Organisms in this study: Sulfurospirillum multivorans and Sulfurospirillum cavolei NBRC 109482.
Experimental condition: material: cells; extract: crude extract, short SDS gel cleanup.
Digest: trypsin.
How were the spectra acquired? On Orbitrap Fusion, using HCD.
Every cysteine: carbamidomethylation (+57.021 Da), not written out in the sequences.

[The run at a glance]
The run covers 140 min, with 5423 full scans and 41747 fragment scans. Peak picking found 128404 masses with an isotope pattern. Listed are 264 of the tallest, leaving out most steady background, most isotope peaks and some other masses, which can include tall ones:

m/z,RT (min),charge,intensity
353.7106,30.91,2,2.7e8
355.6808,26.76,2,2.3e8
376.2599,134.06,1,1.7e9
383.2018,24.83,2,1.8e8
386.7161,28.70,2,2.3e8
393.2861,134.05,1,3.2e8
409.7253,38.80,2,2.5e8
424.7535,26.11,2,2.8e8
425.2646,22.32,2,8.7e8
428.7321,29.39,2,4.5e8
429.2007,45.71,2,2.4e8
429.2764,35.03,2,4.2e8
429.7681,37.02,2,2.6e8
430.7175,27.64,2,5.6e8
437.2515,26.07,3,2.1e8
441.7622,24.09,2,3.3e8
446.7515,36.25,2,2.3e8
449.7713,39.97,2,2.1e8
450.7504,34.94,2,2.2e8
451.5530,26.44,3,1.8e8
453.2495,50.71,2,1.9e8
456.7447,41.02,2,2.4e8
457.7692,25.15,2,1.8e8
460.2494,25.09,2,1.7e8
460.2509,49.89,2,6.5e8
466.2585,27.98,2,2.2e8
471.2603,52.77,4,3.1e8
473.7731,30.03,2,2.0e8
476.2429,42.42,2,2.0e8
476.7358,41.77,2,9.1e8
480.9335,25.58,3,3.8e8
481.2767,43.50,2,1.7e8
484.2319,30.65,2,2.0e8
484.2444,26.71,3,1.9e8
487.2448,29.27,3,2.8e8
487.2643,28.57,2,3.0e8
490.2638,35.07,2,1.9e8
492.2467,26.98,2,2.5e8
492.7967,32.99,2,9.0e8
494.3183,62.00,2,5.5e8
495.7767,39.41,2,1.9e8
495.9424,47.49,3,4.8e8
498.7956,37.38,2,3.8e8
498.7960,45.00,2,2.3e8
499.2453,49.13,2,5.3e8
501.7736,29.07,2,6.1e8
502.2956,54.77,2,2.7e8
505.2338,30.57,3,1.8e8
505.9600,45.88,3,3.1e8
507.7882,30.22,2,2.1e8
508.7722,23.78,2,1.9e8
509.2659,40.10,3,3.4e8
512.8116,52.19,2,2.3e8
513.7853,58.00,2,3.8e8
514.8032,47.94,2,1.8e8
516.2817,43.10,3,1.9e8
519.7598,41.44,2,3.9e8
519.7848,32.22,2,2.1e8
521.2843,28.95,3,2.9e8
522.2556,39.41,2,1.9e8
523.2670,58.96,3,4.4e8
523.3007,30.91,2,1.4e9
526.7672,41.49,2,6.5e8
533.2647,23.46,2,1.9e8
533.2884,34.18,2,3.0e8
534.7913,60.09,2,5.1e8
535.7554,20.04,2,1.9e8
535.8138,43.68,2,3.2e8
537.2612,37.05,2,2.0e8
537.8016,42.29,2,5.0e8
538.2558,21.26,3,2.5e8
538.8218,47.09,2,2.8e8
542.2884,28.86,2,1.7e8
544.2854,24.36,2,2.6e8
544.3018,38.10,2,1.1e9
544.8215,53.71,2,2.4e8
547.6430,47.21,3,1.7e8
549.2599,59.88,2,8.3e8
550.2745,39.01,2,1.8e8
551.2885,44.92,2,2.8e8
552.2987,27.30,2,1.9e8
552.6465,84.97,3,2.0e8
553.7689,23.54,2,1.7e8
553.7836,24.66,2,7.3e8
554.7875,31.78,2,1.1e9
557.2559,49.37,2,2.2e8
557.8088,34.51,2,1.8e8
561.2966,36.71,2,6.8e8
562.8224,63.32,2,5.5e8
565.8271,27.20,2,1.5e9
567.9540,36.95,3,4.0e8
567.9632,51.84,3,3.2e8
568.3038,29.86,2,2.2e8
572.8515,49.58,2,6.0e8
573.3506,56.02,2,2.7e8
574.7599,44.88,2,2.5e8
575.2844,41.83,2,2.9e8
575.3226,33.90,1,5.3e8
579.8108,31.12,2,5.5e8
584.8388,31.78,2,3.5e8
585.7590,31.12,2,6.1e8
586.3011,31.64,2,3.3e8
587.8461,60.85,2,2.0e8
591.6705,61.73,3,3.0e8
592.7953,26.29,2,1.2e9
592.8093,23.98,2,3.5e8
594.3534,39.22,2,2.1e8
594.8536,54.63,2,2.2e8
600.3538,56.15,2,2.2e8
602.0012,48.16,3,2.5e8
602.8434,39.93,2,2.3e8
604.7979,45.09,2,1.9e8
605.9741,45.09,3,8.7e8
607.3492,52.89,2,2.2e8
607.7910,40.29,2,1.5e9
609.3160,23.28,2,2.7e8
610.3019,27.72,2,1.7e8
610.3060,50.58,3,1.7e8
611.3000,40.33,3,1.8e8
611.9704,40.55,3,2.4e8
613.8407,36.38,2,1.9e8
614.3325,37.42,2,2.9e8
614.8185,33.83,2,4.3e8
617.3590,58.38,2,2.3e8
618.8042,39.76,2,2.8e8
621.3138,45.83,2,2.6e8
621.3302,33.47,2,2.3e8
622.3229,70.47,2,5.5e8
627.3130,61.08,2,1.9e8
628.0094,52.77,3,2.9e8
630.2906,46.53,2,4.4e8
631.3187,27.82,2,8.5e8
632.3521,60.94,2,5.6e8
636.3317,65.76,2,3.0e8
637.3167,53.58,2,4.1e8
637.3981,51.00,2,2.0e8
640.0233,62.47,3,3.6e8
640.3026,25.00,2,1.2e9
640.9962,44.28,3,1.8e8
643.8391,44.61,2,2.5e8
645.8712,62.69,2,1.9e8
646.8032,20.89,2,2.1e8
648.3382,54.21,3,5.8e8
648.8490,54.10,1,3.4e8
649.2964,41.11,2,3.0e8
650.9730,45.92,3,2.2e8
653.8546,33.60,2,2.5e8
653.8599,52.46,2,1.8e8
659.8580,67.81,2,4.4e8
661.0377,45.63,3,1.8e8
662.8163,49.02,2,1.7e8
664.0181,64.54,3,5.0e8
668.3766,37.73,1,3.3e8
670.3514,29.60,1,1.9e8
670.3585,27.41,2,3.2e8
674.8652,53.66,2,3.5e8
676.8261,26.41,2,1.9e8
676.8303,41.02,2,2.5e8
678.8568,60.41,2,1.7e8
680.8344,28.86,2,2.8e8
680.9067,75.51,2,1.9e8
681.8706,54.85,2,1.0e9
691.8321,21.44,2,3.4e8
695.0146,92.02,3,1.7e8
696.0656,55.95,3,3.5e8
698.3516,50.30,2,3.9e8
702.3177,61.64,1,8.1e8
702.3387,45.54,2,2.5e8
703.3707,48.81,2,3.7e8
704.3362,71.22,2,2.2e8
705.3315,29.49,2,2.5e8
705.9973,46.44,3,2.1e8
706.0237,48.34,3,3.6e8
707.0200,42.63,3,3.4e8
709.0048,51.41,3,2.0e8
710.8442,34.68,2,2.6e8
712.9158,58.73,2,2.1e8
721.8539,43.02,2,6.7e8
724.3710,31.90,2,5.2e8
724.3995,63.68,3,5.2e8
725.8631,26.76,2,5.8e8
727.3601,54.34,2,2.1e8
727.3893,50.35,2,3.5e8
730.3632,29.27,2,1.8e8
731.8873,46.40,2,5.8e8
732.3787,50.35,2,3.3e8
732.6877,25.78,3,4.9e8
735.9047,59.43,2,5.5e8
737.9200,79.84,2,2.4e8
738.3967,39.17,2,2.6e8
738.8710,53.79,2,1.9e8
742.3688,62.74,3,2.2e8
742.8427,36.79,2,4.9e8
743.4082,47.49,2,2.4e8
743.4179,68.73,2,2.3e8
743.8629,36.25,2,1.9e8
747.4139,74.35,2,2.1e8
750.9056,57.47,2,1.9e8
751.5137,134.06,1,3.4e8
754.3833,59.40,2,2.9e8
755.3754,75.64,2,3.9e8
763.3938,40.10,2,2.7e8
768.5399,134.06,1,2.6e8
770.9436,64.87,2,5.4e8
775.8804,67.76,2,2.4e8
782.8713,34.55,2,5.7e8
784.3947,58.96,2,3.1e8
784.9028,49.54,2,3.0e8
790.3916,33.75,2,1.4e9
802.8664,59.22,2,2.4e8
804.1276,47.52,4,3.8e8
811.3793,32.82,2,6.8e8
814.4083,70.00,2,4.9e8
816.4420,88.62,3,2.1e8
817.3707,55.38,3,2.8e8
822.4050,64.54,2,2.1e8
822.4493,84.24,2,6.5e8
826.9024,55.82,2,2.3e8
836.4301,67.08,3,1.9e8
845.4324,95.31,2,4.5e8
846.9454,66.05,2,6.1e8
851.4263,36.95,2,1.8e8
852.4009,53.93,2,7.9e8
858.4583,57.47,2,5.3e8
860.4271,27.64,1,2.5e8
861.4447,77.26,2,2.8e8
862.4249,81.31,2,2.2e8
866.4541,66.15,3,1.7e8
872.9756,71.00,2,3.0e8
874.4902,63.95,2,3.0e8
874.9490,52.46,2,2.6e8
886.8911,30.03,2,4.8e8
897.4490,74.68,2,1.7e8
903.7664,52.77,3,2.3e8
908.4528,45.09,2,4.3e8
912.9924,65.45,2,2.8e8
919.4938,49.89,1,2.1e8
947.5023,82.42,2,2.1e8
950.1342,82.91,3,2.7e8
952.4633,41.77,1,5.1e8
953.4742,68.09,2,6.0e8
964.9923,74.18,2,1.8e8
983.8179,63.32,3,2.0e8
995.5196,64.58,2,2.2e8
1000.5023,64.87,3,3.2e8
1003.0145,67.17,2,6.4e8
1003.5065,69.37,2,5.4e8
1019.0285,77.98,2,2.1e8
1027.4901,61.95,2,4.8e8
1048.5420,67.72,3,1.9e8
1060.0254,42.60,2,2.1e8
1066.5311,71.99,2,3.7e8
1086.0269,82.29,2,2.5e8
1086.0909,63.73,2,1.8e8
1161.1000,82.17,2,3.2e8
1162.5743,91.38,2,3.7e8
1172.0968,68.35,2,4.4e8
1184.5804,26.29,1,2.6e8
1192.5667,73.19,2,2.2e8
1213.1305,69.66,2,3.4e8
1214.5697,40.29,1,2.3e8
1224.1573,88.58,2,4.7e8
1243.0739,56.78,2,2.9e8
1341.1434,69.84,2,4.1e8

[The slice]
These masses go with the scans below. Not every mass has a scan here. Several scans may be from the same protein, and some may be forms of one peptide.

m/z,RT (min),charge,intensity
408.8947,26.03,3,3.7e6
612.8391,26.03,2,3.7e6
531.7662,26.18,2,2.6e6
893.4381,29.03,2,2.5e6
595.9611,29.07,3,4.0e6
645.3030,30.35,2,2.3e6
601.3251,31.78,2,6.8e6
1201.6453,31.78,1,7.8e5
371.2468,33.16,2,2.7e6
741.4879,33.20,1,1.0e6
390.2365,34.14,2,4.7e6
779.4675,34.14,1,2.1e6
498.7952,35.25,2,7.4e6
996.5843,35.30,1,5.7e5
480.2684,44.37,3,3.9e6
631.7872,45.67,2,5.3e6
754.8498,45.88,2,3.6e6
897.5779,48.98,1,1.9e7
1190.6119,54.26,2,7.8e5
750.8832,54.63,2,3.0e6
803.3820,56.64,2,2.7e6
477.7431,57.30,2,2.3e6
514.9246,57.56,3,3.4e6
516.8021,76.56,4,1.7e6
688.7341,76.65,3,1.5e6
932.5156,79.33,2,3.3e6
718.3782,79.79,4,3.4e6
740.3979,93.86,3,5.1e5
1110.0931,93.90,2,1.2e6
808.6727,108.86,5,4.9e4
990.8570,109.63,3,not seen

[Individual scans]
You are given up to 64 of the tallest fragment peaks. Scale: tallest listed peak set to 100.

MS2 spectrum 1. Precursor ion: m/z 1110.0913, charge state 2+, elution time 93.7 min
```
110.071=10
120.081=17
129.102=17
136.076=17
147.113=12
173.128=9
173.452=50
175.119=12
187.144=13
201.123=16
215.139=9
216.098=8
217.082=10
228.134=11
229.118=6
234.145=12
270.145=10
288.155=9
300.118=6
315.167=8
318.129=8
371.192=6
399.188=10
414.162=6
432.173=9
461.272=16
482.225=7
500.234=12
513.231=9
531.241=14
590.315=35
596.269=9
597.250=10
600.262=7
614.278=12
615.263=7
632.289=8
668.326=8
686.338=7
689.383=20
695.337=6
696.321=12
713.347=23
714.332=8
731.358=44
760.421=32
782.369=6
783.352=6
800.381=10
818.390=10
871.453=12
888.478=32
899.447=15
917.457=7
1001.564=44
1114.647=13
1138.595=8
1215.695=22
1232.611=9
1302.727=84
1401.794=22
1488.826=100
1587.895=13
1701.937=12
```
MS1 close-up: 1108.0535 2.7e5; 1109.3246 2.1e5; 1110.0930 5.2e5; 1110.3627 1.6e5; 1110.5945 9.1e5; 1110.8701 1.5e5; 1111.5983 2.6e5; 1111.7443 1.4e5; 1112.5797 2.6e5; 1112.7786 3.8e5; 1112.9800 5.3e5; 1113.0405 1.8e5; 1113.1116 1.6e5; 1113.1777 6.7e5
Putative peptide: SLSETNVSVSTIIQAVENISK
Est. probability: 99%
Fragment matches: 147.11 [y1], 234.15 [y2], 461.27 [y4], 590.32 [y5], 689.38 [y6], 760.42 [y7], 888.48 [y8], 1001.56 [y9], 1114.65 [y10], 1215.70 [y11], 1302.73 [y12], 1401.79 [y13], 1488.83 [y14], 1587.90 [y15], 1701.94 [y16], 201.12 [b2], 288.16 [b3], 632.29 [b6], 731.36 [b7], 818.39 [b8], 917.46 [b9], 129.10 [y1-H2O], 871.45 [y8-NH3], 270.15 [b3-H2O], 399.19 [b4-H2O], 500.23 [b5-H2O], 614.28 [b6-H2O], 615.26 [b6-NH3], 713.35 [b7-H2O], 714.33 [b7-NH3], 800.38 [b8-H2O], 899.45 [b9-H2O], 173.13 [a2], 187.14 [internal-TI-CO], 215.14 [internal-TI], 216.10 [internal-TN], 217.08 [internal-SE], 228.13 [internal-NI], 229.12 [internal-VE], 300.12 [internal-SET-H2O], 315.17 [internal-TNV], 318.13 [internal-SET], 432.17 [internal-SETN]

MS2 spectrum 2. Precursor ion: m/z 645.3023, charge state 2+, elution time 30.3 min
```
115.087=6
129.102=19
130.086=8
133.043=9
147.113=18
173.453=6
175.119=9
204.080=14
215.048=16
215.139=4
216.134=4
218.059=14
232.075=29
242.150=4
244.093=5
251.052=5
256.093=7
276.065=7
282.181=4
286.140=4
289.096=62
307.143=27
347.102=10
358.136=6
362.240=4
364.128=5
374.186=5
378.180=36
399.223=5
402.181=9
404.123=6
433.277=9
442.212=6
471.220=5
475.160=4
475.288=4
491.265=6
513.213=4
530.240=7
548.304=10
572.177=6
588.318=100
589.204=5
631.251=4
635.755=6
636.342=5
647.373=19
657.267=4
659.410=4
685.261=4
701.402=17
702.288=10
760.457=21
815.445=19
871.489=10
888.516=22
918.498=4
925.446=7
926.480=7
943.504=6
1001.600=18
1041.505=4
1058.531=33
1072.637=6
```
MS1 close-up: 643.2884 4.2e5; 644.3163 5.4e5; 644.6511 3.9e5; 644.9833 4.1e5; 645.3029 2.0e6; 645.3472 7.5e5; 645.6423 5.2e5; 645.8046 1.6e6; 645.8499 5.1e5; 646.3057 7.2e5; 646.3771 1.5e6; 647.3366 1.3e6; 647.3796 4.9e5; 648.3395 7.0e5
Putative peptide: ACDQNLPIACK
Est. probability: 99%
Fragment matches: 147.11 [y1], 307.14 [y2], 378.18 [y3], 491.27 [y4], 588.32 [y5], 701.40 [y6], 815.45 [y7], 943.50 [y8], 1058.53 [y9], 232.08 [b2], 347.10 [b3], 475.16 [b4], 589.20 [b5], 702.29 [b6], 129.10 [y1-H2O], 130.09 [y1-NH3], 926.48 [y8-NH3], 1041.51 [y9-NH3], 572.18 [b5-NH3], 685.26 [b6-NH3], 204.08 [a2], 244.09 [internal-DQ], 276.07 [internal-CD], 282.18 [internal-PIA], 358.14 [internal-DQN], 404.12 [internal-CDQ], 442.21 [internal-PIAC], 471.22 [internal-DQNL], 133.04 [imm C(cam)]
Probably mixed in: CGALQIVDASKK, charge 2, m/z 645.35; its peaks: 218.06 [b2], 289.10 [b3], 362.24 [y3], 402.18 [b4], 433.28 [y4], 530.24 [b5], 548.30 [y5], 647.37 [y6], 760.46 [y7], 888.52 [y8], 1001.60 [y9], 1072.64 [y10]

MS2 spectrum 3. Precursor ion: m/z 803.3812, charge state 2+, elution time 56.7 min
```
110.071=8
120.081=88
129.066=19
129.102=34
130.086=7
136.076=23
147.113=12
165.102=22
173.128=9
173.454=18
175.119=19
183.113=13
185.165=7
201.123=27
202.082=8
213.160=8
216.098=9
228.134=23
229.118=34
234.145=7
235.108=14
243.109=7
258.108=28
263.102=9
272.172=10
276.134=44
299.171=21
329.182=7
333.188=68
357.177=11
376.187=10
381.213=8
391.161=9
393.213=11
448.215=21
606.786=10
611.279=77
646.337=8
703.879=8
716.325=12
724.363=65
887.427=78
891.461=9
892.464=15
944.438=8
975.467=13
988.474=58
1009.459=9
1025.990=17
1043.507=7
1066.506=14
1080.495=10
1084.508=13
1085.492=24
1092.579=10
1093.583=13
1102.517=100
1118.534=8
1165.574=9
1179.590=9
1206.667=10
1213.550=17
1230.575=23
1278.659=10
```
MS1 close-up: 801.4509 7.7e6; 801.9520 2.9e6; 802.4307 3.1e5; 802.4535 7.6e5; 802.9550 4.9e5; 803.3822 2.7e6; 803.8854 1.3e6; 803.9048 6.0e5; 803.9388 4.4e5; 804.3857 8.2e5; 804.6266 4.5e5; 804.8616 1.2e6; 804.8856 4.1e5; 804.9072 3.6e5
Putative peptide: LDFQNTYIYDGTR
Est. probability: 99%
Fragment matches: 175.12 [y1], 333.19 [y3], 448.22 [y4], 611.28 [y5], 724.36 [y6], 887.43 [y7], 988.47 [y8], 1102.52 [y9], 1230.58 [y10], 229.12 [b2], 376.19 [b3], 1084.51 [y9-H2O], 1085.49 [y9-NH3], 1213.55 [y10-NH3], 606.79 [y10-H2O²⁺], 201.12 [a2], 216.10 [internal-NT], 235.11 [internal-DF-CO], 243.11 [internal-QN], 263.10 [internal-DF], 276.13 [internal-FQ], 391.16 [internal-DFQ], 120.08 [imm F], 136.08 [imm Y]

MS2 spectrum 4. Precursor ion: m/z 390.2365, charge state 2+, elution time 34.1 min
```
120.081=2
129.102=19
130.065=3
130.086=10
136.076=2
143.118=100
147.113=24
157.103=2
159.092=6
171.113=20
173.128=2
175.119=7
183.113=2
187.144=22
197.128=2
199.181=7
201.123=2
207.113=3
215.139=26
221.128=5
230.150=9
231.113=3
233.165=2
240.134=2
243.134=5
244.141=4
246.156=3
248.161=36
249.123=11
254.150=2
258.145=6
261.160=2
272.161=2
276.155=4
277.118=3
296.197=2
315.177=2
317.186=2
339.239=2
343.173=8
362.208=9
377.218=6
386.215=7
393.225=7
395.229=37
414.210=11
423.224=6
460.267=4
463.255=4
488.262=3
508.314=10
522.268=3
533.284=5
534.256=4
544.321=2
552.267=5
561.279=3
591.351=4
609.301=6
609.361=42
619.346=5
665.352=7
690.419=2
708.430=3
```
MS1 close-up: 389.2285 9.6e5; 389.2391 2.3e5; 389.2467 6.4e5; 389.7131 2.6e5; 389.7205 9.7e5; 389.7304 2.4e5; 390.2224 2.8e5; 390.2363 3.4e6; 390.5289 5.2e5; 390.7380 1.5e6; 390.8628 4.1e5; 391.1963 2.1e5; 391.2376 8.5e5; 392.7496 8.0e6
Putative peptide: AVTLFTK
Est. probability: 99%
Fragment matches: 147.11 [y1], 248.16 [y2], 395.23 [y3], 508.31 [y4], 609.36 [y5], 708.43 [y6], 171.11 [b2], 272.16 [b3], 129.10 [y1-H2O], 130.09 [y1-NH3], 230.15 [y2-H2O], 377.22 [y3-H2O], 591.35 [y5-H2O], 690.42 [y6-H2O], 254.15 [b3-H2O], 143.12 [a2], 173.13 [internal-VT-CO], 183.11 [internal-VT-H2O], 187.14 [internal-TL-CO], 197.13 [internal-TL-H2O], 201.12 [internal-VT], 215.14 [internal-TL], 221.13 [internal-FT-CO], 231.11 [internal-FT-H2O], 233.17 [internal-LF-CO], 249.12 [internal-FT], 261.16 [internal-LF], 362.21 [internal-TLF], 463.26 [internal-TLFT], 120.08 [imm F]

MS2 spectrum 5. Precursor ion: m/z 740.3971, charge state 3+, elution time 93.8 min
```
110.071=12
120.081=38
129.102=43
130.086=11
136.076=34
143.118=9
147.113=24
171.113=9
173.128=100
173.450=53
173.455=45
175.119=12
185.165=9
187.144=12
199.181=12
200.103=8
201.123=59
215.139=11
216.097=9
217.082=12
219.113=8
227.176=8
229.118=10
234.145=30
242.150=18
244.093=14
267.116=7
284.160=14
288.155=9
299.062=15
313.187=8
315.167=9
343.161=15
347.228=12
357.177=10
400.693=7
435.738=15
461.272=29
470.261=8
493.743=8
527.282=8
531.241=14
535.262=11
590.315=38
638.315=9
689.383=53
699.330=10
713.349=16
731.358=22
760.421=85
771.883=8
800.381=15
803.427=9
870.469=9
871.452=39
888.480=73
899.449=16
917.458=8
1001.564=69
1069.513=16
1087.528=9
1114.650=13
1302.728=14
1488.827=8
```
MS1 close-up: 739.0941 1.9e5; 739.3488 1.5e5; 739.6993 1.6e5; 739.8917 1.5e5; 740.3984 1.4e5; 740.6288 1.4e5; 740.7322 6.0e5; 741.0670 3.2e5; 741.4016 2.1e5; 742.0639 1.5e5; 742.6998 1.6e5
Same neutral mass as scan 1, in a different charge state and at about the same time. Shared peaks include that scan's y5, y6, y7, y8, y9, y10, y12 and y14.
Putative peptide: SLSETNVSVSTIIQAVENISK
Est. probability: 99%
Fragment matches: 147.11 [y1], 234.15 [y2], 347.23 [y3], 461.27 [y4], 590.32 [y5], 689.38 [y6], 760.42 [y7], 888.48 [y8], 1001.56 [y9], 1114.65 [y10], 1302.73 [y12], 1488.83 [y14], 201.12 [b2], 288.16 [b3], 731.36 [b7], 917.46 [b9], 129.10 [y1-H2O], 130.09 [y1-NH3], 870.47 [y8-H2O], 871.45 [y8-NH3], 435.74 [y8-H2O²⁺], 713.35 [b7-H2O], 800.38 [b8-H2O], 899.45 [b9-H2O], 1087.53 [b11-H2O], 173.13 [a2], 143.12 [internal-AV-CO], 171.11 [internal-AV], 187.14 [internal-TI-CO], 199.18 [internal-II-CO], 200.10 [internal-QA], 215.14 [internal-TI], 216.10 [internal-TN], 217.08 [internal-SE], 227.18 [internal-II], 229.12 [internal-VE], 242.15 [internal-IQ], 244.09 [internal-EN], 313.19 [internal-IQA], 315.17 [internal-TNV], 343.16 [internal-VEN], 357.18 [internal-ENI]

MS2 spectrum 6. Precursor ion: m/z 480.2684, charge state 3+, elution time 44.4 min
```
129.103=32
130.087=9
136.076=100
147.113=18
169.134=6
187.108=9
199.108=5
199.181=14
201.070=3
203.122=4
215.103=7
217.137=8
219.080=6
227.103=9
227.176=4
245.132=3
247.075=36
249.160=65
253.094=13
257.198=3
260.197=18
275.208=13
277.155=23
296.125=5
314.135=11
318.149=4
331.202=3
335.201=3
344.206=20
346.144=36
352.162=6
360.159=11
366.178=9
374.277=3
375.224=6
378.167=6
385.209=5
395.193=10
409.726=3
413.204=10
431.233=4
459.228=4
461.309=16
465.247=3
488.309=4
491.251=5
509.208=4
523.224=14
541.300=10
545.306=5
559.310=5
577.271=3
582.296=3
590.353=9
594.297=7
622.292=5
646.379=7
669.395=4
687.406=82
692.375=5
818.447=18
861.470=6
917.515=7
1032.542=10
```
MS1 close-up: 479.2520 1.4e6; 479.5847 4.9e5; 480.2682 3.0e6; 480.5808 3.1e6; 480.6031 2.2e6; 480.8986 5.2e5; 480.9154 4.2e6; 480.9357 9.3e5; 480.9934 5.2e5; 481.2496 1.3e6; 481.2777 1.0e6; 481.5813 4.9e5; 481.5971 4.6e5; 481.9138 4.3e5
Putative peptide: LLDHVSQGTIDLK
Est. probability: 90%
Fragment matches: 147.11 [y1], 260.20 [y2], 375.22 [y3], 488.31 [y4], 646.38 [y6], 861.47 [y8], 227.18 [b2], 129.10 [y1-H2O], 130.09 [y1-NH3], 199.18 [a2]
Probably mixed in: YLMDVMPESVKK, charge 3, m/z 480.58; its peaks: 275.21 [y2], 277.16 [b2], 374.28 [y3], 461.31 [y4], 523.22 [b4], 590.35 [y5], 622.29 [b5], 687.41 [y6], 818.45 [y7], 917.52 [y8], 1032.54 [y9]

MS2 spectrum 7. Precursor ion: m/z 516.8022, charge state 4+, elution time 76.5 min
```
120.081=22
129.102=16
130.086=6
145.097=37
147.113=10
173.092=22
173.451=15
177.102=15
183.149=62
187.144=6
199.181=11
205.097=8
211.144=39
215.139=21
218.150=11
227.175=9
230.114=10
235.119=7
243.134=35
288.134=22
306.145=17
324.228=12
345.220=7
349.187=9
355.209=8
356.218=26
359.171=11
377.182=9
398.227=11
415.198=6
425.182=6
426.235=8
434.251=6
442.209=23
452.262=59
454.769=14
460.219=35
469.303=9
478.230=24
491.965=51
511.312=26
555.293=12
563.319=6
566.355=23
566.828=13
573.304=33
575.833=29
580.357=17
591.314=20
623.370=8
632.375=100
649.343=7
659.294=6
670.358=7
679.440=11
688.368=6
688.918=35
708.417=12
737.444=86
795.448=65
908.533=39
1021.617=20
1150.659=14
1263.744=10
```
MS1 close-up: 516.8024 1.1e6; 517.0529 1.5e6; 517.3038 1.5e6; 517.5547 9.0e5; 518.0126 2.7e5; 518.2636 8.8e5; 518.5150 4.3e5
Putative peptide: TAGFTLPILELLSQKPHAK
Est. probability: 99%
Fragment matches: 147.11 [y1], 218.15 [y2], 355.21 [y3], 452.26 [y4], 580.36 [y5], 708.42 [y6], 795.45 [y7], 398.23 [y7²⁺], 908.53 [y8], 454.77 [y8²⁺], 1021.62 [y9], 511.31 [y9²⁺], 1150.66 [y10], 575.83 [y10²⁺], 1263.74 [y11], 632.38 [y11²⁺], 688.92 [y12²⁺], 737.44 [y13²⁺], 491.97 [y13³⁺], 173.09 [b2], 230.11 [b3], 377.18 [b4], 478.23 [b5], 591.31 [b6], 688.37 [b7], 129.10 [y1-H2O], 130.09 [y1-NH3], 434.25 [y4-H2O], 566.83 [y10-H2O²⁺], 623.37 [y11-H2O²⁺], 359.17 [b4-H2O], 460.22 [b5-H2O], 573.30 [b6-H2O], 670.36 [b7-H2O], 145.10 [a2], 349.19 [a4], 563.32 [a6], 177.10 [internal-GF-CO], 183.15 [internal-LP-CO], 187.14 [internal-TL-CO], 199.18 [internal-IL-CO], 205.10 [internal-GF], 211.14 [internal-LP], 215.14 [internal-TL], 227.18 [internal-IL], 235.12 [internal-PH], 243.13 [internal-LE], 288.13 [internal-GFT-H2O], 306.15 [internal-GFT], 324.23 [internal-LPI], 356.22 [internal-ILE], 469.30 [internal-ILEL], 566.36 [internal-PILEL], 679.44 [internal-PILELL], 120.08 [imm F]

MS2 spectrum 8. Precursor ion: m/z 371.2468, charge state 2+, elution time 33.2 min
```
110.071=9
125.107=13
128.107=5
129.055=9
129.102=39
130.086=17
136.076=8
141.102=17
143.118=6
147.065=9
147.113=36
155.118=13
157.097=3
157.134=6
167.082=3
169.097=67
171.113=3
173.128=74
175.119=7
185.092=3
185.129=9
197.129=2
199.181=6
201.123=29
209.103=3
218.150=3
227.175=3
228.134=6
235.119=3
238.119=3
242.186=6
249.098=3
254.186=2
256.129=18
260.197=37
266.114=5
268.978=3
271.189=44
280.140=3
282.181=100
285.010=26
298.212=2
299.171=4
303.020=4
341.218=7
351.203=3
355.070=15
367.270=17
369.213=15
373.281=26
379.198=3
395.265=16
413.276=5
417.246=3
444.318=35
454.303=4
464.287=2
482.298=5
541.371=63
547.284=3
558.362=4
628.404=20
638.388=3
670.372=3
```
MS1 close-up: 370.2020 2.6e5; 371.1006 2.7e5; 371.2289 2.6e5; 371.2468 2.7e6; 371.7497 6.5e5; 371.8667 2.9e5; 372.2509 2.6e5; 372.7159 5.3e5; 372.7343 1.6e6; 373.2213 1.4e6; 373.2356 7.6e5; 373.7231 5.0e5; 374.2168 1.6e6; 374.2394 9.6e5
Putative peptide: LSPALLK
Est. probability: 99%
Fragment matches: 147.11 [y1], 260.20 [y2], 373.28 [y3], 444.32 [y4], 541.37 [y5], 271.19 [y5²⁺], 628.40 [y6], 201.12 [b2], 369.21 [b4], 482.30 [b5], 129.10 [y1-H2O], 130.09 [y1-NH3], 242.19 [y2-H2O], 351.20 [b4-H2O], 464.29 [b5-H2O], 173.13 [a2], 341.22 [a4], 454.30 [a5], 141.10 [internal-PA-CO], 157.10 [internal-SP-CO], 157.13 [internal-AL-CO], 167.08 [internal-SP-H2O], 169.10 [internal-PA], 185.09 [internal-SP], 185.13 [internal-AL], 199.18 [internal-LL-CO], 227.18 [internal-LL], 238.12 [internal-SPA-H2O], 256.13 [internal-SPA], 282.18 [internal-PAL], 298.21 [internal-ALL], 395.27 [internal-PALL]

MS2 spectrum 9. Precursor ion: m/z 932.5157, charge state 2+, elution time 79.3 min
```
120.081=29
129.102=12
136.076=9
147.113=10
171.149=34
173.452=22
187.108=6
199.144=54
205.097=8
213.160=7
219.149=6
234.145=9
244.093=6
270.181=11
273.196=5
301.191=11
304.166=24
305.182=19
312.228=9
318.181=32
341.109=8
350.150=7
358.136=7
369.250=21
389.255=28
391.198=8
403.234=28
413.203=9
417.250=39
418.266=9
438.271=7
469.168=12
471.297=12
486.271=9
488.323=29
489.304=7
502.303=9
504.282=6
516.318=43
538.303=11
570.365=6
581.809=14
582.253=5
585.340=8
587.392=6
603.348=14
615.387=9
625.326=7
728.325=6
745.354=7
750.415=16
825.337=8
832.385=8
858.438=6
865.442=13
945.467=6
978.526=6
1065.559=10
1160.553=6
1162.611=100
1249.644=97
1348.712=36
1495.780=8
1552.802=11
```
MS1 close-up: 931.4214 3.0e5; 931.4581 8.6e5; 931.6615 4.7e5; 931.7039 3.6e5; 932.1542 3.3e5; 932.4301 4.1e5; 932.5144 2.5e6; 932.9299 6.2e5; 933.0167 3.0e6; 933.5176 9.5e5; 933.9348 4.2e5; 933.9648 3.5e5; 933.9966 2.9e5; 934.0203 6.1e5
Putative peptide: VVLGFVSPSLDFNAIASK
Est. probability: 99%
Fragment matches: 147.11 [y1], 234.15 [y2], 305.18 [y3], 418.27 [y4], 489.30 [y5], 603.35 [y6], 750.42 [y7], 865.44 [y8], 978.53 [y9], 1065.56 [y10], 1162.61 [y11], 581.81 [y11²⁺], 1249.64 [y12], 625.33 [y12²⁺], 1348.71 [y13], 1495.78 [y14], 1552.80 [y15], 199.14 [b2], 312.23 [b3], 369.25 [b4], 516.32 [b5], 615.39 [b6], 129.10 [y1-H2O], 471.30 [y5-H2O], 585.34 [y6-H2O], 171.15 [a2], 488.32 [a5], 587.39 [a6], 187.11 [internal-VS], 205.10 [internal-GF], 213.16 [internal-VL], 270.18 [internal-VLG], 304.17 [internal-GFV], 318.18 [internal-LGF], 391.20 [internal-GFVS], 413.20 [internal-PSLD], 417.25 [internal-VLGF], 120.08 [imm F]

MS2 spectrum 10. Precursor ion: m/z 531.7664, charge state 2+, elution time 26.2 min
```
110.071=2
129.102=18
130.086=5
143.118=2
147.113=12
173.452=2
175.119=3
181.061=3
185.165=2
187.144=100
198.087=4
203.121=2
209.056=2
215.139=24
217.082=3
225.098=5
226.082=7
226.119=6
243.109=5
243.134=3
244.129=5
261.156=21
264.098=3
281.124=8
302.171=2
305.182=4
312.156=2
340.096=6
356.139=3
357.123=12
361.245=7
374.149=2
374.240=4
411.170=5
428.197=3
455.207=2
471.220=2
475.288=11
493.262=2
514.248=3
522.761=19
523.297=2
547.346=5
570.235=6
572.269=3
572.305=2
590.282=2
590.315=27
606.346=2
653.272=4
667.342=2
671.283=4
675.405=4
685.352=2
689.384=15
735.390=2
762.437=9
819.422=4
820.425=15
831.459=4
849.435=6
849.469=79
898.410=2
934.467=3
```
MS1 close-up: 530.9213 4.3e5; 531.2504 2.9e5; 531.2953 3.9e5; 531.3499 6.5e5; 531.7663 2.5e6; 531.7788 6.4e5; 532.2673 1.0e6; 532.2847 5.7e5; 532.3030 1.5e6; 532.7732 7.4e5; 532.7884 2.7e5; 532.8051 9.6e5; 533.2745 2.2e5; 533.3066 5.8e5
Putative peptide: QNMVDTINK
Est. probability: 99%
Fragment matches: 147.11 [y1], 261.16 [y2], 374.24 [y3], 475.29 [y4], 590.32 [y5], 689.38 [y6], 820.43 [y7], 934.47 [y8], 243.11 [b2], 374.15 [b3], 129.10 [y1-H2O], 130.09 [y1-NH3], 244.13 [y2-NH3], 572.31 [y5-H2O], 225.10 [b2-H2O], 226.08 [b2-NH3], 356.14 [b3-H2O], 357.12 [b3-NH3], 455.21 [b4-H2O], 570.24 [b5-H2O], 671.28 [b6-H2O], 898.41 [b8-H2O], 522.76 [precursor-H2O²⁺]
Probably mixed in: TISSQSVTIK, charge 2, m/z 532.30; its peaks: 215.14 [b2], 302.17 [b3], 361.25 [y3], 547.35 [y5], 675.41 [y6], 762.44 [y7], 849.47 [y8]

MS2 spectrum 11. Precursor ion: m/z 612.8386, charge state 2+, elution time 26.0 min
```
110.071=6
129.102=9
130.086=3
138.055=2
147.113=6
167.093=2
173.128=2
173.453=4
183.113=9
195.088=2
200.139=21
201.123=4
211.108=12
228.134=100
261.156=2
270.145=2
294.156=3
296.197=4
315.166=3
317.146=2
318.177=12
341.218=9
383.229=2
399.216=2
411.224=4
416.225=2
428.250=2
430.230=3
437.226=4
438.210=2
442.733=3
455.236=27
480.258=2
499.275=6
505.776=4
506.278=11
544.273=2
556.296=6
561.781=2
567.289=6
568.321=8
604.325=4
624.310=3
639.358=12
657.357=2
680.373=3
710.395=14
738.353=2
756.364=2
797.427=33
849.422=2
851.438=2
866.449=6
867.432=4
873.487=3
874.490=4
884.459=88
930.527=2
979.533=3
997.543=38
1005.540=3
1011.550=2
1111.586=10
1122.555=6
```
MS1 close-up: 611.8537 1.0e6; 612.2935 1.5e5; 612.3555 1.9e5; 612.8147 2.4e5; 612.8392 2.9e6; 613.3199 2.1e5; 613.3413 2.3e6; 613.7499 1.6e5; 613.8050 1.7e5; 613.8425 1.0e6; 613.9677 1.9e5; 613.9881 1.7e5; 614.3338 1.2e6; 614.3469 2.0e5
Putative peptide: INISSAAIHGNK
Est. probability: 99%
Fragment matches: 147.11 [y1], 261.16 [y2], 318.18 [y3], 455.24 [y4], 568.32 [y5], 639.36 [y6], 710.40 [y7], 797.43 [y8], 399.22 [y8²⁺], 884.46 [y9], 442.73 [y9²⁺], 997.54 [y10], 499.28 [y10²⁺], 1111.59 [y11], 556.30 [y11²⁺], 228.13 [b2], 341.22 [b3], 428.25 [b4], 657.36 [b7], 129.10 [y1-H2O], 130.09 [y1-NH3], 437.23 [y4-H2O], 438.21 [y4-NH3], 866.45 [y9-H2O], 867.43 [y9-NH3], 979.53 [y10-H2O], 211.11 [b2-NH3], 411.22 [b4-NH3], 200.14 [a2], 604.33 [precursor-NH3²⁺], 167.09 [internal-HG-CO], 173.13 [internal-IS-CO], 183.11 [internal-IS-H2O], 195.09 [internal-HG], 201.12 [internal-IS], 315.17 [internal-NIS], 317.15 [internal-SSAA], 110.07 [imm H]

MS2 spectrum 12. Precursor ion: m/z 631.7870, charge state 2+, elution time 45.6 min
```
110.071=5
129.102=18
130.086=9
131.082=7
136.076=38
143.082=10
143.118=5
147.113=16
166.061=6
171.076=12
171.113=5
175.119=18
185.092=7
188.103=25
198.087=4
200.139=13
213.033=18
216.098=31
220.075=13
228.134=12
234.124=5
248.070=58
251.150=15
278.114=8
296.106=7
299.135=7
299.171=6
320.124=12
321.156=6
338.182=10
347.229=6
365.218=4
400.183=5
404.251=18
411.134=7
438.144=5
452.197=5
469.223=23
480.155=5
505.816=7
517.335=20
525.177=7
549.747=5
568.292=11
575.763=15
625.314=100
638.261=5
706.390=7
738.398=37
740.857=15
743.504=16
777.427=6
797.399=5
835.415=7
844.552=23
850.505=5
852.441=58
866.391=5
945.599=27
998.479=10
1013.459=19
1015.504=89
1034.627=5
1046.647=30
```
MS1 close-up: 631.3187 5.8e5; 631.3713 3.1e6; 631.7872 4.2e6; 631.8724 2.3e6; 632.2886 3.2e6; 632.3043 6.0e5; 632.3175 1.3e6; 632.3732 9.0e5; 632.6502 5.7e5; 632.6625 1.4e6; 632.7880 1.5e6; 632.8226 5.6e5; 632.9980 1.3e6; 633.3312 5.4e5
Putative peptide: SCYNLGVMYR
Est. probability: 99%
Fragment matches: 175.12 [y1], 338.18 [y2], 469.22 [y3], 568.29 [y4], 625.31 [y5], 738.40 [y6], 852.44 [y7], 1015.50 [y8], 248.07 [b2], 411.13 [b3], 525.18 [b4], 638.26 [b5], 321.16 [y2-NH3], 452.20 [y3-NH3], 835.42 [y7-NH3], 998.48 [y8-NH3], 220.08 [a2], 143.12 [internal-LG-CO], 171.11 [internal-LG], 200.14 [internal-NL-CO], 228.13 [internal-NL], 278.11 [internal-YN], 438.14 [internal-CYN], 136.08 [imm Y]

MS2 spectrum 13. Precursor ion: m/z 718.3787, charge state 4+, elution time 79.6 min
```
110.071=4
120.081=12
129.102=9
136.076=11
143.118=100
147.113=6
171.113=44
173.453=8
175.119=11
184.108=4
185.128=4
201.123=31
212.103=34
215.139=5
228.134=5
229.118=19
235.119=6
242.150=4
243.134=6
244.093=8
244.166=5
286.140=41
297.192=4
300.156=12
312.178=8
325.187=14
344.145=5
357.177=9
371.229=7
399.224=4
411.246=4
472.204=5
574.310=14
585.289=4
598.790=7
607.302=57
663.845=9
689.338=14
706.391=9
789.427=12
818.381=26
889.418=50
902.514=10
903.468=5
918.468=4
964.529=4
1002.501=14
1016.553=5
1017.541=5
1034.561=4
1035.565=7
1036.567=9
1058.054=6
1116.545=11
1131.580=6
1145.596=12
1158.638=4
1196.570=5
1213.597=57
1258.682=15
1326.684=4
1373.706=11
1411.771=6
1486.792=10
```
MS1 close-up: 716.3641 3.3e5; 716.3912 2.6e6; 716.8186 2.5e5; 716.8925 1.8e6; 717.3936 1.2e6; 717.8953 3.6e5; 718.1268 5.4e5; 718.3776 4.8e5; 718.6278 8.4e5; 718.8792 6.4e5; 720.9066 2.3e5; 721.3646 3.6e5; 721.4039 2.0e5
Putative peptide: GLDIDQLPHVVNLELPNIAEDYVHR as its M+1 isotope
Est. probability: 99%
Fragment matches: 175.12 [y1], 312.18 [y2], 411.25 [y3], 574.31 [y4], 689.34 [y5], 818.38 [y6], 889.42 [y7], 1002.50 [y8], 1116.55 [y9], 1213.60 [y10], 607.30 [y10²⁺], 1326.68 [y11], 663.85 [y11²⁺], 1058.05 [y18²⁺], 171.11 [b2], 286.14 [b3], 399.22 [b4], 1196.57 [y10-NH3], 598.79 [y10-NH3²⁺], 143.12 [a2], 371.23 [a4], 184.11 [internal-PN-CO], 185.13 [internal-IA], 201.12 [internal-LD-CO], 212.10 [internal-PN], 215.14 [internal-LE-CO], 228.13 [internal-NL], 229.12 [internal-LD], 235.12 [internal-PH], 242.15 [internal-QL], 243.13 [internal-LE], 244.09 [internal-DQ], 325.19 [internal-LPN], 344.15 [internal-DID], 357.18 [internal-IDQ], 472.20 [internal-DIDQ], 110.07 [imm H], 136.08 [imm Y]

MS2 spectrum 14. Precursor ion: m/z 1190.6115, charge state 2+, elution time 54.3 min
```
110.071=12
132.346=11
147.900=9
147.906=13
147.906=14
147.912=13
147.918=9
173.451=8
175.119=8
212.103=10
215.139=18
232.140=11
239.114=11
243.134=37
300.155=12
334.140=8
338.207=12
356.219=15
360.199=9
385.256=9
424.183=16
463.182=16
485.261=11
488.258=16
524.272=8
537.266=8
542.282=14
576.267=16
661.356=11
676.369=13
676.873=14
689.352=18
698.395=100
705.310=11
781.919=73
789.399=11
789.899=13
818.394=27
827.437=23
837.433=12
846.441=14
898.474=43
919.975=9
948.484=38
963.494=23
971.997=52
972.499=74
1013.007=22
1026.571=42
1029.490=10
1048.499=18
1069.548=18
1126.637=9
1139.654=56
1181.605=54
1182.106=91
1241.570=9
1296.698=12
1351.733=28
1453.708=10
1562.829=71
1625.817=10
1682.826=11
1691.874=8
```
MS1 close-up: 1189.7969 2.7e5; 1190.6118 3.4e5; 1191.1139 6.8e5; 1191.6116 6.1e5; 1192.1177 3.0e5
Putative peptide: EIIEGFEPNPDIKAEPIQQGR
Est. probability: 99%
Fragment matches: 175.12 [y1], 232.14 [y2], 360.20 [y3], 488.26 [y4], 698.40 [y6], 827.44 [y7], 898.47 [y8], 1026.57 [y9], 1139.65 [y10], 1351.73 [y12], 676.37 [y12²⁺], 1562.83 [y14], 781.92 [y14²⁺], 1691.87 [y15], 846.44 [y15²⁺], 919.98 [y16²⁺], 948.48 [y17²⁺], 1013.01 [y18²⁺], 1069.55 [y19²⁺], 243.13 [b2], 356.22 [b3], 485.26 [b4], 542.28 [b5], 689.35 [b6], 818.39 [b7], 1029.49 [b9], 1241.57 [b11], 1682.83 [b15], 837.43 [y15-H2O²⁺], 338.21 [b3-H2O], 524.27 [b5-H2O], 215.14 [a2], 661.36 [a6], 1181.61 [precursor-H2O²⁺], 1182.11 [precursor-NH3²⁺], 212.10 [internal-PN], 300.16 [internal-IEG], 334.14 [internal-EGF], 424.18 [internal-PNPD], 463.18 [internal-EGFE], 537.27 [internal-PNPDI], 676.87 [y12²⁺ isotope]

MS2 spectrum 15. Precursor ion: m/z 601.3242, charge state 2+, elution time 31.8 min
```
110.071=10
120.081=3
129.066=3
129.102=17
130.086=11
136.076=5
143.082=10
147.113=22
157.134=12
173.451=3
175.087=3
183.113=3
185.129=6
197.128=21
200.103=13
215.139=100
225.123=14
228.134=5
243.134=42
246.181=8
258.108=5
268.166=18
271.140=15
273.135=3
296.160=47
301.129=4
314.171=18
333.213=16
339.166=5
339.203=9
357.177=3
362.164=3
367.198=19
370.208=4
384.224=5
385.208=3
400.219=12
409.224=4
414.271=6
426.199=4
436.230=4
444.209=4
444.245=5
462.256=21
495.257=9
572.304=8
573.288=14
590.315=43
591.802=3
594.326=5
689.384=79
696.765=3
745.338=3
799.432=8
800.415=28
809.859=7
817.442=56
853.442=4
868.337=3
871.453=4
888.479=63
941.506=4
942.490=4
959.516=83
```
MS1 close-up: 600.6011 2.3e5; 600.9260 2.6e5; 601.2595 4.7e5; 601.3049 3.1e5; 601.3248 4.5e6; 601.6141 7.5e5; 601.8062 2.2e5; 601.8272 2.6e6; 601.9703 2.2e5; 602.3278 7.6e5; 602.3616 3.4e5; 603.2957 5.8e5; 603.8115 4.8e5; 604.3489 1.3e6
Putative peptide: ELAAQVQESVK
Est. probability: 99%
Fragment matches: 147.11 [y1], 246.18 [y2], 333.21 [y3], 462.26 [y4], 590.32 [y5], 689.38 [y6], 817.44 [y7], 409.22 [y7²⁺], 888.48 [y8], 959.52 [y9], 243.13 [b2], 314.17 [b3], 385.21 [b4], 129.10 [y1-H2O], 130.09 [y1-NH3], 444.25 [y4-H2O], 572.30 [y5-H2O], 573.29 [y5-NH3], 799.43 [y7-H2O], 800.42 [y7-NH3], 400.22 [y7-H2O²⁺], 871.45 [y8-NH3], 436.23 [y8-NH3²⁺], 941.51 [y9-H2O], 942.49 [y9-NH3], 225.12 [b2-H2O], 296.16 [b3-H2O], 367.20 [b4-H2O], 495.26 [b5-H2O], 594.33 [b6-H2O], 215.14 [a2], 143.08 [internal-AA], 157.13 [internal-LA-CO], 185.13 [internal-LA], 200.10 [internal-AQ], 228.13 [internal-QV], 258.11 [internal-QE], 271.14 [internal-AAQ], 339.17 [internal-VQE-H2O], 357.18 [internal-VQE], 370.21 [internal-AAQV], 384.22 [internal-LAAQ], 444.21 [internal-VQES]

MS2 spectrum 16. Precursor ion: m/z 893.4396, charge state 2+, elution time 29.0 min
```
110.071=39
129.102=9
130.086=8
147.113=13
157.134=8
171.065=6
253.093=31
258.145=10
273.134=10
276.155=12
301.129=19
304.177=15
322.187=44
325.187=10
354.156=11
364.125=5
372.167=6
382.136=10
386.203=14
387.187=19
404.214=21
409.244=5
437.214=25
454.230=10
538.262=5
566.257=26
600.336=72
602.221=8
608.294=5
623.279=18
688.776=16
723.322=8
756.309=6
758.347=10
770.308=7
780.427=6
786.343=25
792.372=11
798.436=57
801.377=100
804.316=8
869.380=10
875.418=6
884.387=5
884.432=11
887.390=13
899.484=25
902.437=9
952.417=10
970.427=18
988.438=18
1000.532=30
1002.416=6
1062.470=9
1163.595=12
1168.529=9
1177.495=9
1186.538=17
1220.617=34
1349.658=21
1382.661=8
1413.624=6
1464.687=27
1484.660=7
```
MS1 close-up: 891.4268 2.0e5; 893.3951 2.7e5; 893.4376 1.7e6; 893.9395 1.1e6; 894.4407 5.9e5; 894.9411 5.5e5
Putative peptide: AIHDEGYTTPTPVQEK
Est. probability: 99%
Fragment matches: 147.11 [y1], 276.16 [y2], 404.21 [y3], 600.34 [y5], 798.44 [y7], 899.48 [y8], 1000.53 [y9], 1163.60 [y10], 1220.62 [y11], 1349.66 [y12], 1464.69 [y13], 801.38 [y14²⁺], 322.19 [b3], 437.21 [b4], 566.26 [b5], 623.28 [b6], 786.34 [b7], 887.39 [b8], 988.44 [b9], 1186.54 [b11], 1382.66 [b13], 129.10 [y1-H2O], 130.09 [y1-NH3], 258.15 [y2-H2O], 386.20 [y3-H2O], 387.19 [y3-NH3], 780.43 [y7-H2O], 792.37 [y14-H2O²⁺], 304.18 [b3-H2O], 869.38 [b8-H2O], 970.43 [b9-H2O], 1168.53 [b11-H2O], 157.13 [a2], 538.26 [a5], 758.35 [a7], 884.43 [precursor-H2O²⁺], 253.09 [internal-HD], 325.19 [internal-PVQ], 364.13 [internal-HDE-H2O], 382.14 [internal-HDE], 454.23 [internal-PVQE], 110.07 [imm H]

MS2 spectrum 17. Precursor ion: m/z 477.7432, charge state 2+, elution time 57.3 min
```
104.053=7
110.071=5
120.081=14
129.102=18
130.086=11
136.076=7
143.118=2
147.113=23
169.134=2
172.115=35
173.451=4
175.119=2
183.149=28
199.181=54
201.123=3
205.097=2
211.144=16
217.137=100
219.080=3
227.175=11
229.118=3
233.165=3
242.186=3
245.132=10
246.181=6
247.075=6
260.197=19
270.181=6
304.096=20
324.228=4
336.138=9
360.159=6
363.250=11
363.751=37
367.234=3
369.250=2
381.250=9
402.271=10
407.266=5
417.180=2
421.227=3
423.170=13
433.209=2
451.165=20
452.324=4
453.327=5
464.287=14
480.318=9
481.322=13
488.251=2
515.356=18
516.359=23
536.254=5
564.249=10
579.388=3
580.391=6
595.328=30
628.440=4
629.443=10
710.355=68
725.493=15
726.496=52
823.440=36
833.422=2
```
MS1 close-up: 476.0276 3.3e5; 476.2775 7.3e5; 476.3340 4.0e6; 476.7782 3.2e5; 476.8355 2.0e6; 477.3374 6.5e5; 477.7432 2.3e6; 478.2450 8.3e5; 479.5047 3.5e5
Putative peptide: MLDMGFIK
Est. probability: 99%
Fragment matches: 147.11 [y1], 260.20 [y2], 407.27 [y3], 464.29 [y4], 595.33 [y5], 710.36 [y6], 823.44 [y7], 245.13 [b2], 360.16 [b3], 129.10 [y1-H2O], 130.09 [y1-NH3], 242.19 [y2-H2O], 217.14 [a2], 304.10 [internal-DMG], 336.14 [internal-MGF], 417.18 [internal-LDMG], 451.17 [internal-DMGF], 104.05 [imm M], 120.08 [imm F]
Probably mixed in: IIPIIGVVK, charge 2, m/z 476.33; its peaks: 227.18 [b2], 246.18 [y2], 324.23 [b3], 402.27 [y4], 515.36 [y5], 628.44 [y6], 725.49 [y7]

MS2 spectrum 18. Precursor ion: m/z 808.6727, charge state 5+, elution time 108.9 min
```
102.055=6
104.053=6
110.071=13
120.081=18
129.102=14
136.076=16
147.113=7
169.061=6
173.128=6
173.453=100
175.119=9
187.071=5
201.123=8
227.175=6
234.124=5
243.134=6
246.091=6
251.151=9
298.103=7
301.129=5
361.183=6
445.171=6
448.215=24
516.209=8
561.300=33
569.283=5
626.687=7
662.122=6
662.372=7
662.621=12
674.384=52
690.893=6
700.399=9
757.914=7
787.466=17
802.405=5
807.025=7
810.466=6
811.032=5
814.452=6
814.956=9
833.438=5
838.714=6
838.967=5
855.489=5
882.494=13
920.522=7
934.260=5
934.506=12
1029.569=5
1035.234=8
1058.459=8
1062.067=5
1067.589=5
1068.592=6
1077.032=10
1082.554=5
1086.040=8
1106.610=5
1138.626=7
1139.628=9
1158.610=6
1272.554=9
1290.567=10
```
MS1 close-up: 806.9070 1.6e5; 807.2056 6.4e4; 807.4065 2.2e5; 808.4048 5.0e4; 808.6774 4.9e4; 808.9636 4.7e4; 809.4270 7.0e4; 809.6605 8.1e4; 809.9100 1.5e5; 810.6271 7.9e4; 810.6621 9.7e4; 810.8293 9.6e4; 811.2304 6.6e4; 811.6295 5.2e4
Putative peptide: no confident match

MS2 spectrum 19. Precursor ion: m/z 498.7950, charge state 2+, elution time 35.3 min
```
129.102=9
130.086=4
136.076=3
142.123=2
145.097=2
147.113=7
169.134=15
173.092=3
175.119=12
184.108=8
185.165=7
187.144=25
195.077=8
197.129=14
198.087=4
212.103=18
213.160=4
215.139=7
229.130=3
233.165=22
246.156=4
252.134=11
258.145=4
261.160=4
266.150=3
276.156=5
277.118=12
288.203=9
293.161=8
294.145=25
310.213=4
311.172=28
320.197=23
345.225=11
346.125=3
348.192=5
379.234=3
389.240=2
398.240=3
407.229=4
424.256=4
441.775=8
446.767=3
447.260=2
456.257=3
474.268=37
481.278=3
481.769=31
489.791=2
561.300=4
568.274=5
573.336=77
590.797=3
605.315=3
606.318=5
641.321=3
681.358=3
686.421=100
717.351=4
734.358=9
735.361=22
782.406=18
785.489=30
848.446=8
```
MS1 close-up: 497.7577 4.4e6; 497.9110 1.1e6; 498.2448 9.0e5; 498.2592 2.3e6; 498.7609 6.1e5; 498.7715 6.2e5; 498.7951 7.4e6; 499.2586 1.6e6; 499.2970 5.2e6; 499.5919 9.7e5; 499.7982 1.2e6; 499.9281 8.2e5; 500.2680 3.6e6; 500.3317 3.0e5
Putative peptide: NPVIVEVAR
Est. probability: 99%
Fragment matches: 175.12 [y1], 246.16 [y2], 345.23 [y3], 474.27 [y4], 573.34 [y5], 686.42 [y6], 785.49 [y7], 441.78 [y8²⁺], 212.10 [b2], 311.17 [b3], 424.26 [b4], 229.13 [y2-NH3], 456.26 [y4-H2O], 195.08 [b2-NH3], 293.16 [b3-H2O], 294.15 [b3-NH3], 407.23 [b4-NH3], 184.11 [a2], 489.79 [precursor-H2O²⁺], 169.13 [internal-PV-CO], 185.17 [internal-VI-CO], 197.13 [internal-PV], 213.16 [internal-VI], 310.21 [internal-PVI]

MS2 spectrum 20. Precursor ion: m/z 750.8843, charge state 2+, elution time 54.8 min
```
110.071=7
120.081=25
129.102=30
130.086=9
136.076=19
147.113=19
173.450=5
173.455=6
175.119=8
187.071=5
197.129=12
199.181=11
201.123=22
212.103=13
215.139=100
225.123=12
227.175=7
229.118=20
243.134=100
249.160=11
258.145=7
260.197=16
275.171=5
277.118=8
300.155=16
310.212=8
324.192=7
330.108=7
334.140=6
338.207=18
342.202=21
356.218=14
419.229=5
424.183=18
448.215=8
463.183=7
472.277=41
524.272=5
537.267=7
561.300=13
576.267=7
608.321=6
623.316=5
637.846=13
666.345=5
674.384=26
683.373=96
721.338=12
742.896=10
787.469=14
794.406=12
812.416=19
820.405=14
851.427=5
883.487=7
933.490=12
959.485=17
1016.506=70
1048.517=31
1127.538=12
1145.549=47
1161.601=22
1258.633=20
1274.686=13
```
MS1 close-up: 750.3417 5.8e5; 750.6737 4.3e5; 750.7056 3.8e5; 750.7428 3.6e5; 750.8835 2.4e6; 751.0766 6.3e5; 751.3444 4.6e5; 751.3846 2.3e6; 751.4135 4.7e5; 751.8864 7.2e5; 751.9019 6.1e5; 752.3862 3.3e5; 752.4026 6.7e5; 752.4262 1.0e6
Relative to scan 14, the neutral mass is about 879.45 Da lighter. Recurring here: that scan's b2 and b3. Shifted by that mass: that scan's y9 to 147.11 (y1 here), y10 to 260.20 (y2 here), y12 to 472.28 (y4 here), y14 to 683.37 (y6 here), y15 to 812.42 (y7 here).
Putative peptide: EIIEGFEPNPDIK
Est. probability: 99%
Fragment matches: 147.11 [y1], 260.20 [y2], 472.28 [y4], 683.37 [y6], 812.42 [y7], 959.49 [y8], 1016.51 [y9], 1145.55 [y10], 1258.63 [y11], 243.13 [b2], 356.22 [b3], 129.10 [y1-H2O], 130.09 [y1-NH3], 666.35 [y6-NH3], 794.41 [y7-H2O], 1127.54 [y10-H2O], 225.12 [b2-H2O], 338.21 [b3-H2O], 524.27 [b5-H2O], 215.14 [a2], 187.07 [internal-EG], 199.18 [internal-II-CO], 201.12 [internal-DI-CO], 212.10 [internal-PN], 227.18 [internal-II], 229.12 [internal-DI], 277.12 [internal-FE], 300.16 [internal-IEG], 334.14 [internal-EGF], 424.18 [internal-PNPD], 463.18 [internal-EGFE], 537.27 [internal-PNPDI], 120.08 [imm F]

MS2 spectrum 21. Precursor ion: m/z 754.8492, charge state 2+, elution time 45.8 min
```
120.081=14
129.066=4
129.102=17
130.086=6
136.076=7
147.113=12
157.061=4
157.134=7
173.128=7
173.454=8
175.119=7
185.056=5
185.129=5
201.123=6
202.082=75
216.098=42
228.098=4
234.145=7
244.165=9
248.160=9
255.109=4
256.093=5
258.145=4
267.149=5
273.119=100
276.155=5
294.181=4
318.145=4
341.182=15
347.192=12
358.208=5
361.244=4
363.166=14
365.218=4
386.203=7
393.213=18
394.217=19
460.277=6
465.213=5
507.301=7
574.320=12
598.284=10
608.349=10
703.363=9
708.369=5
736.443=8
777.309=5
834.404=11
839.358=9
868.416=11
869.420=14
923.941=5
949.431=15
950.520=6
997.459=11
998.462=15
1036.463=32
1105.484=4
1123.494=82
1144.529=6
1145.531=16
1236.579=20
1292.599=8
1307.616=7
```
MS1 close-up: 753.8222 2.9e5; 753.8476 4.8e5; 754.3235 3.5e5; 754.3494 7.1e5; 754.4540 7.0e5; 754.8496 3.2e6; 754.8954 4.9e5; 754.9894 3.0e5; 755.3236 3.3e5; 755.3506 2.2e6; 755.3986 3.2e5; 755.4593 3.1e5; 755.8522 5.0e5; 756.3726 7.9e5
Putative peptide: SNALSSDMENLAEK
Est. probability: 99%
Fragment matches: 147.11 [y1], 276.16 [y2], 347.19 [y3], 460.28 [y4], 574.32 [y5], 703.36 [y6], 834.40 [y7], 949.43 [y8], 1036.46 [y9], 1123.49 [y10], 1236.58 [y11], 1307.62 [y12], 202.08 [b2], 273.12 [b3], 386.20 [b4], 129.10 [y1-H2O], 130.09 [y1-NH3], 258.15 [y2-H2O], 1105.48 [y10-H2O], 185.06 [b2-NH3], 255.11 [b3-H2O], 256.09 [b3-NH3], 358.21 [a4], 157.13 [internal-AL-CO], 173.13 [internal-LS-CO], 185.13 [internal-AL], 201.12 [internal-LS]
Probably mixed in: TNFFEGNVSNYSK, charge 2, m/z 753.85; its peaks: 216.10 [b2], 234.15 [y2], 363.17 [b3], 598.28 [y5], 868.42 [y8], 997.46 [y9], 1144.53 [y10]

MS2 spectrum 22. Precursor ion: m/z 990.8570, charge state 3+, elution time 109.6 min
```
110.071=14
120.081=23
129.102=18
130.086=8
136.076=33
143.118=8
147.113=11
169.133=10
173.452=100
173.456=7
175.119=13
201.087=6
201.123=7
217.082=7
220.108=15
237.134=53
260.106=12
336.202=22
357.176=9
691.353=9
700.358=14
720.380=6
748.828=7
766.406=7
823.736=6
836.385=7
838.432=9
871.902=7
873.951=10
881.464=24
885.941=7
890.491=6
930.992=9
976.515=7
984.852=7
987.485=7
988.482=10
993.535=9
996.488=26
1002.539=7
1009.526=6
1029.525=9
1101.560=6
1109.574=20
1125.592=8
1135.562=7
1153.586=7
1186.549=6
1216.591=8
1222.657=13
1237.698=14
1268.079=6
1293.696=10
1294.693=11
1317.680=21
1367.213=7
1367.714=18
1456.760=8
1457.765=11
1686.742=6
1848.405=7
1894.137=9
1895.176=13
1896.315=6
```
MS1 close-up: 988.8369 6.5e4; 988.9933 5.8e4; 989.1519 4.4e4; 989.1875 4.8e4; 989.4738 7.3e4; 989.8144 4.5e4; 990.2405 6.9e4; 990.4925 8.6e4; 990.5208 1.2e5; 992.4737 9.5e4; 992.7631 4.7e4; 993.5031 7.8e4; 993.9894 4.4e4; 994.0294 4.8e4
Putative peptide: not identified

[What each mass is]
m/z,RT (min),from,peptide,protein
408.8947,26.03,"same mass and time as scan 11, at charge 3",INISSAAIHGNK,rhlE3
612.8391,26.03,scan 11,INISSAAIHGNK,rhlE3
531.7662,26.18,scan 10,QNMVDTINK,Methyl-accepting chemotaxis protein (A0AA86DZM8)
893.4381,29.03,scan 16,AIHDEGYTTPTPVQEK,rhlE3
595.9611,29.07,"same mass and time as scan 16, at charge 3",AIHDEGYTTPTPVQEK,rhlE3
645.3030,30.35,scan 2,ACDQNLPIACK,beta-lactamase (A0AA86AJ04)
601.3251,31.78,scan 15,ELAAQVQESVK,rhlE3
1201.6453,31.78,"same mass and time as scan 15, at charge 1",ELAAQVQESVK,rhlE3
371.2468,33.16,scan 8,LSPALLK,rhlE3
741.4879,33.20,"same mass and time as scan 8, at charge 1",LSPALLK,rhlE3
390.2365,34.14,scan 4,AVTLFTK,beta-lactamase (A0AA86AJ04)
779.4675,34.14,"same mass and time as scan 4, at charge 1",AVTLFTK,beta-lactamase (A0AA86AJ04)
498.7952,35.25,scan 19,NPVIVEVAR,rhlE3
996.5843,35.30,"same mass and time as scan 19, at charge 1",NPVIVEVAR,rhlE3
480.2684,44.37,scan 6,LLDHVSQGTIDLK,rhlE3
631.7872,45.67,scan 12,SCYNLGVMYR,beta-lactamase (A0AA86AJ04)
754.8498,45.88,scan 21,SNALSSDMENLAEK,Methyl-accepting chemotaxis protein (A0AA86DZM8)
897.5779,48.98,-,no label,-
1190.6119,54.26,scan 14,EIIEGFEPNPDIKAEPIQQGR,rhlE3
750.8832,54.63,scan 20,EIIEGFEPNPDIK,rhlE3
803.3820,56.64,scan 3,LDFQNTYIYDGTR,Methyl-accepting chemotaxis protein (A0AA86DZM8)
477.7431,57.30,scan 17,MLDMGFIK,rhlE3
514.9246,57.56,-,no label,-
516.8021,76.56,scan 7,TAGFTLPILELLSQKPHAK,rhlE3
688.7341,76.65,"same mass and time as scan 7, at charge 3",TAGFTLPILELLSQKPHAK,rhlE3
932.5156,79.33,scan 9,VVLGFVSPSLDFNAIASK,Methyl-accepting chemotaxis protein (A0AA86DZM8)
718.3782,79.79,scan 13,GLDIDQLPHVVNLELPNIAEDYVHR as its M+1 isotope,rhlE3
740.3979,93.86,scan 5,SLSETNVSVSTIIQAVENISK,Methyl-accepting chemotaxis protein (A0AA86DZM8)
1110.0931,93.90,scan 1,SLSETNVSVSTIIQAVENISK,Methyl-accepting chemotaxis protein (A0AA86DZM8)
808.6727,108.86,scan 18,no label,-
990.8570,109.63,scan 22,no label,-

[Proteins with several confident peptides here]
- Scans 1, 3, 5, 9, 10 and 21: 5 peptides of Methyl-accepting chemotaxis protein (SMUL_1715, A0AA86DZM8). These scans cover residues 45-62, 202-214, 447-455, 579-599 and 615-628 of its 666 residues.
- Scans 2, 4 and 12: 3 peptides of beta-lactamase (SMUL_0021, A0AA86AJ04). These scans cover residues 74-80, 161-170 and 189-199 of its 208 residues.
- Scans 6, 7, 8, 11, 13, 14, 15, 16, 17, 19 and 20: 11 peptides of DEAD-box ATP-dependent RNA helicase RhpA (rhlE3, A0AA86AQA9). These scans cover residues 8-30, 52-70, 85-95, 135-147, 160-167, 203-211, 267-278, 307-331 and 370-390 of its 415 residues.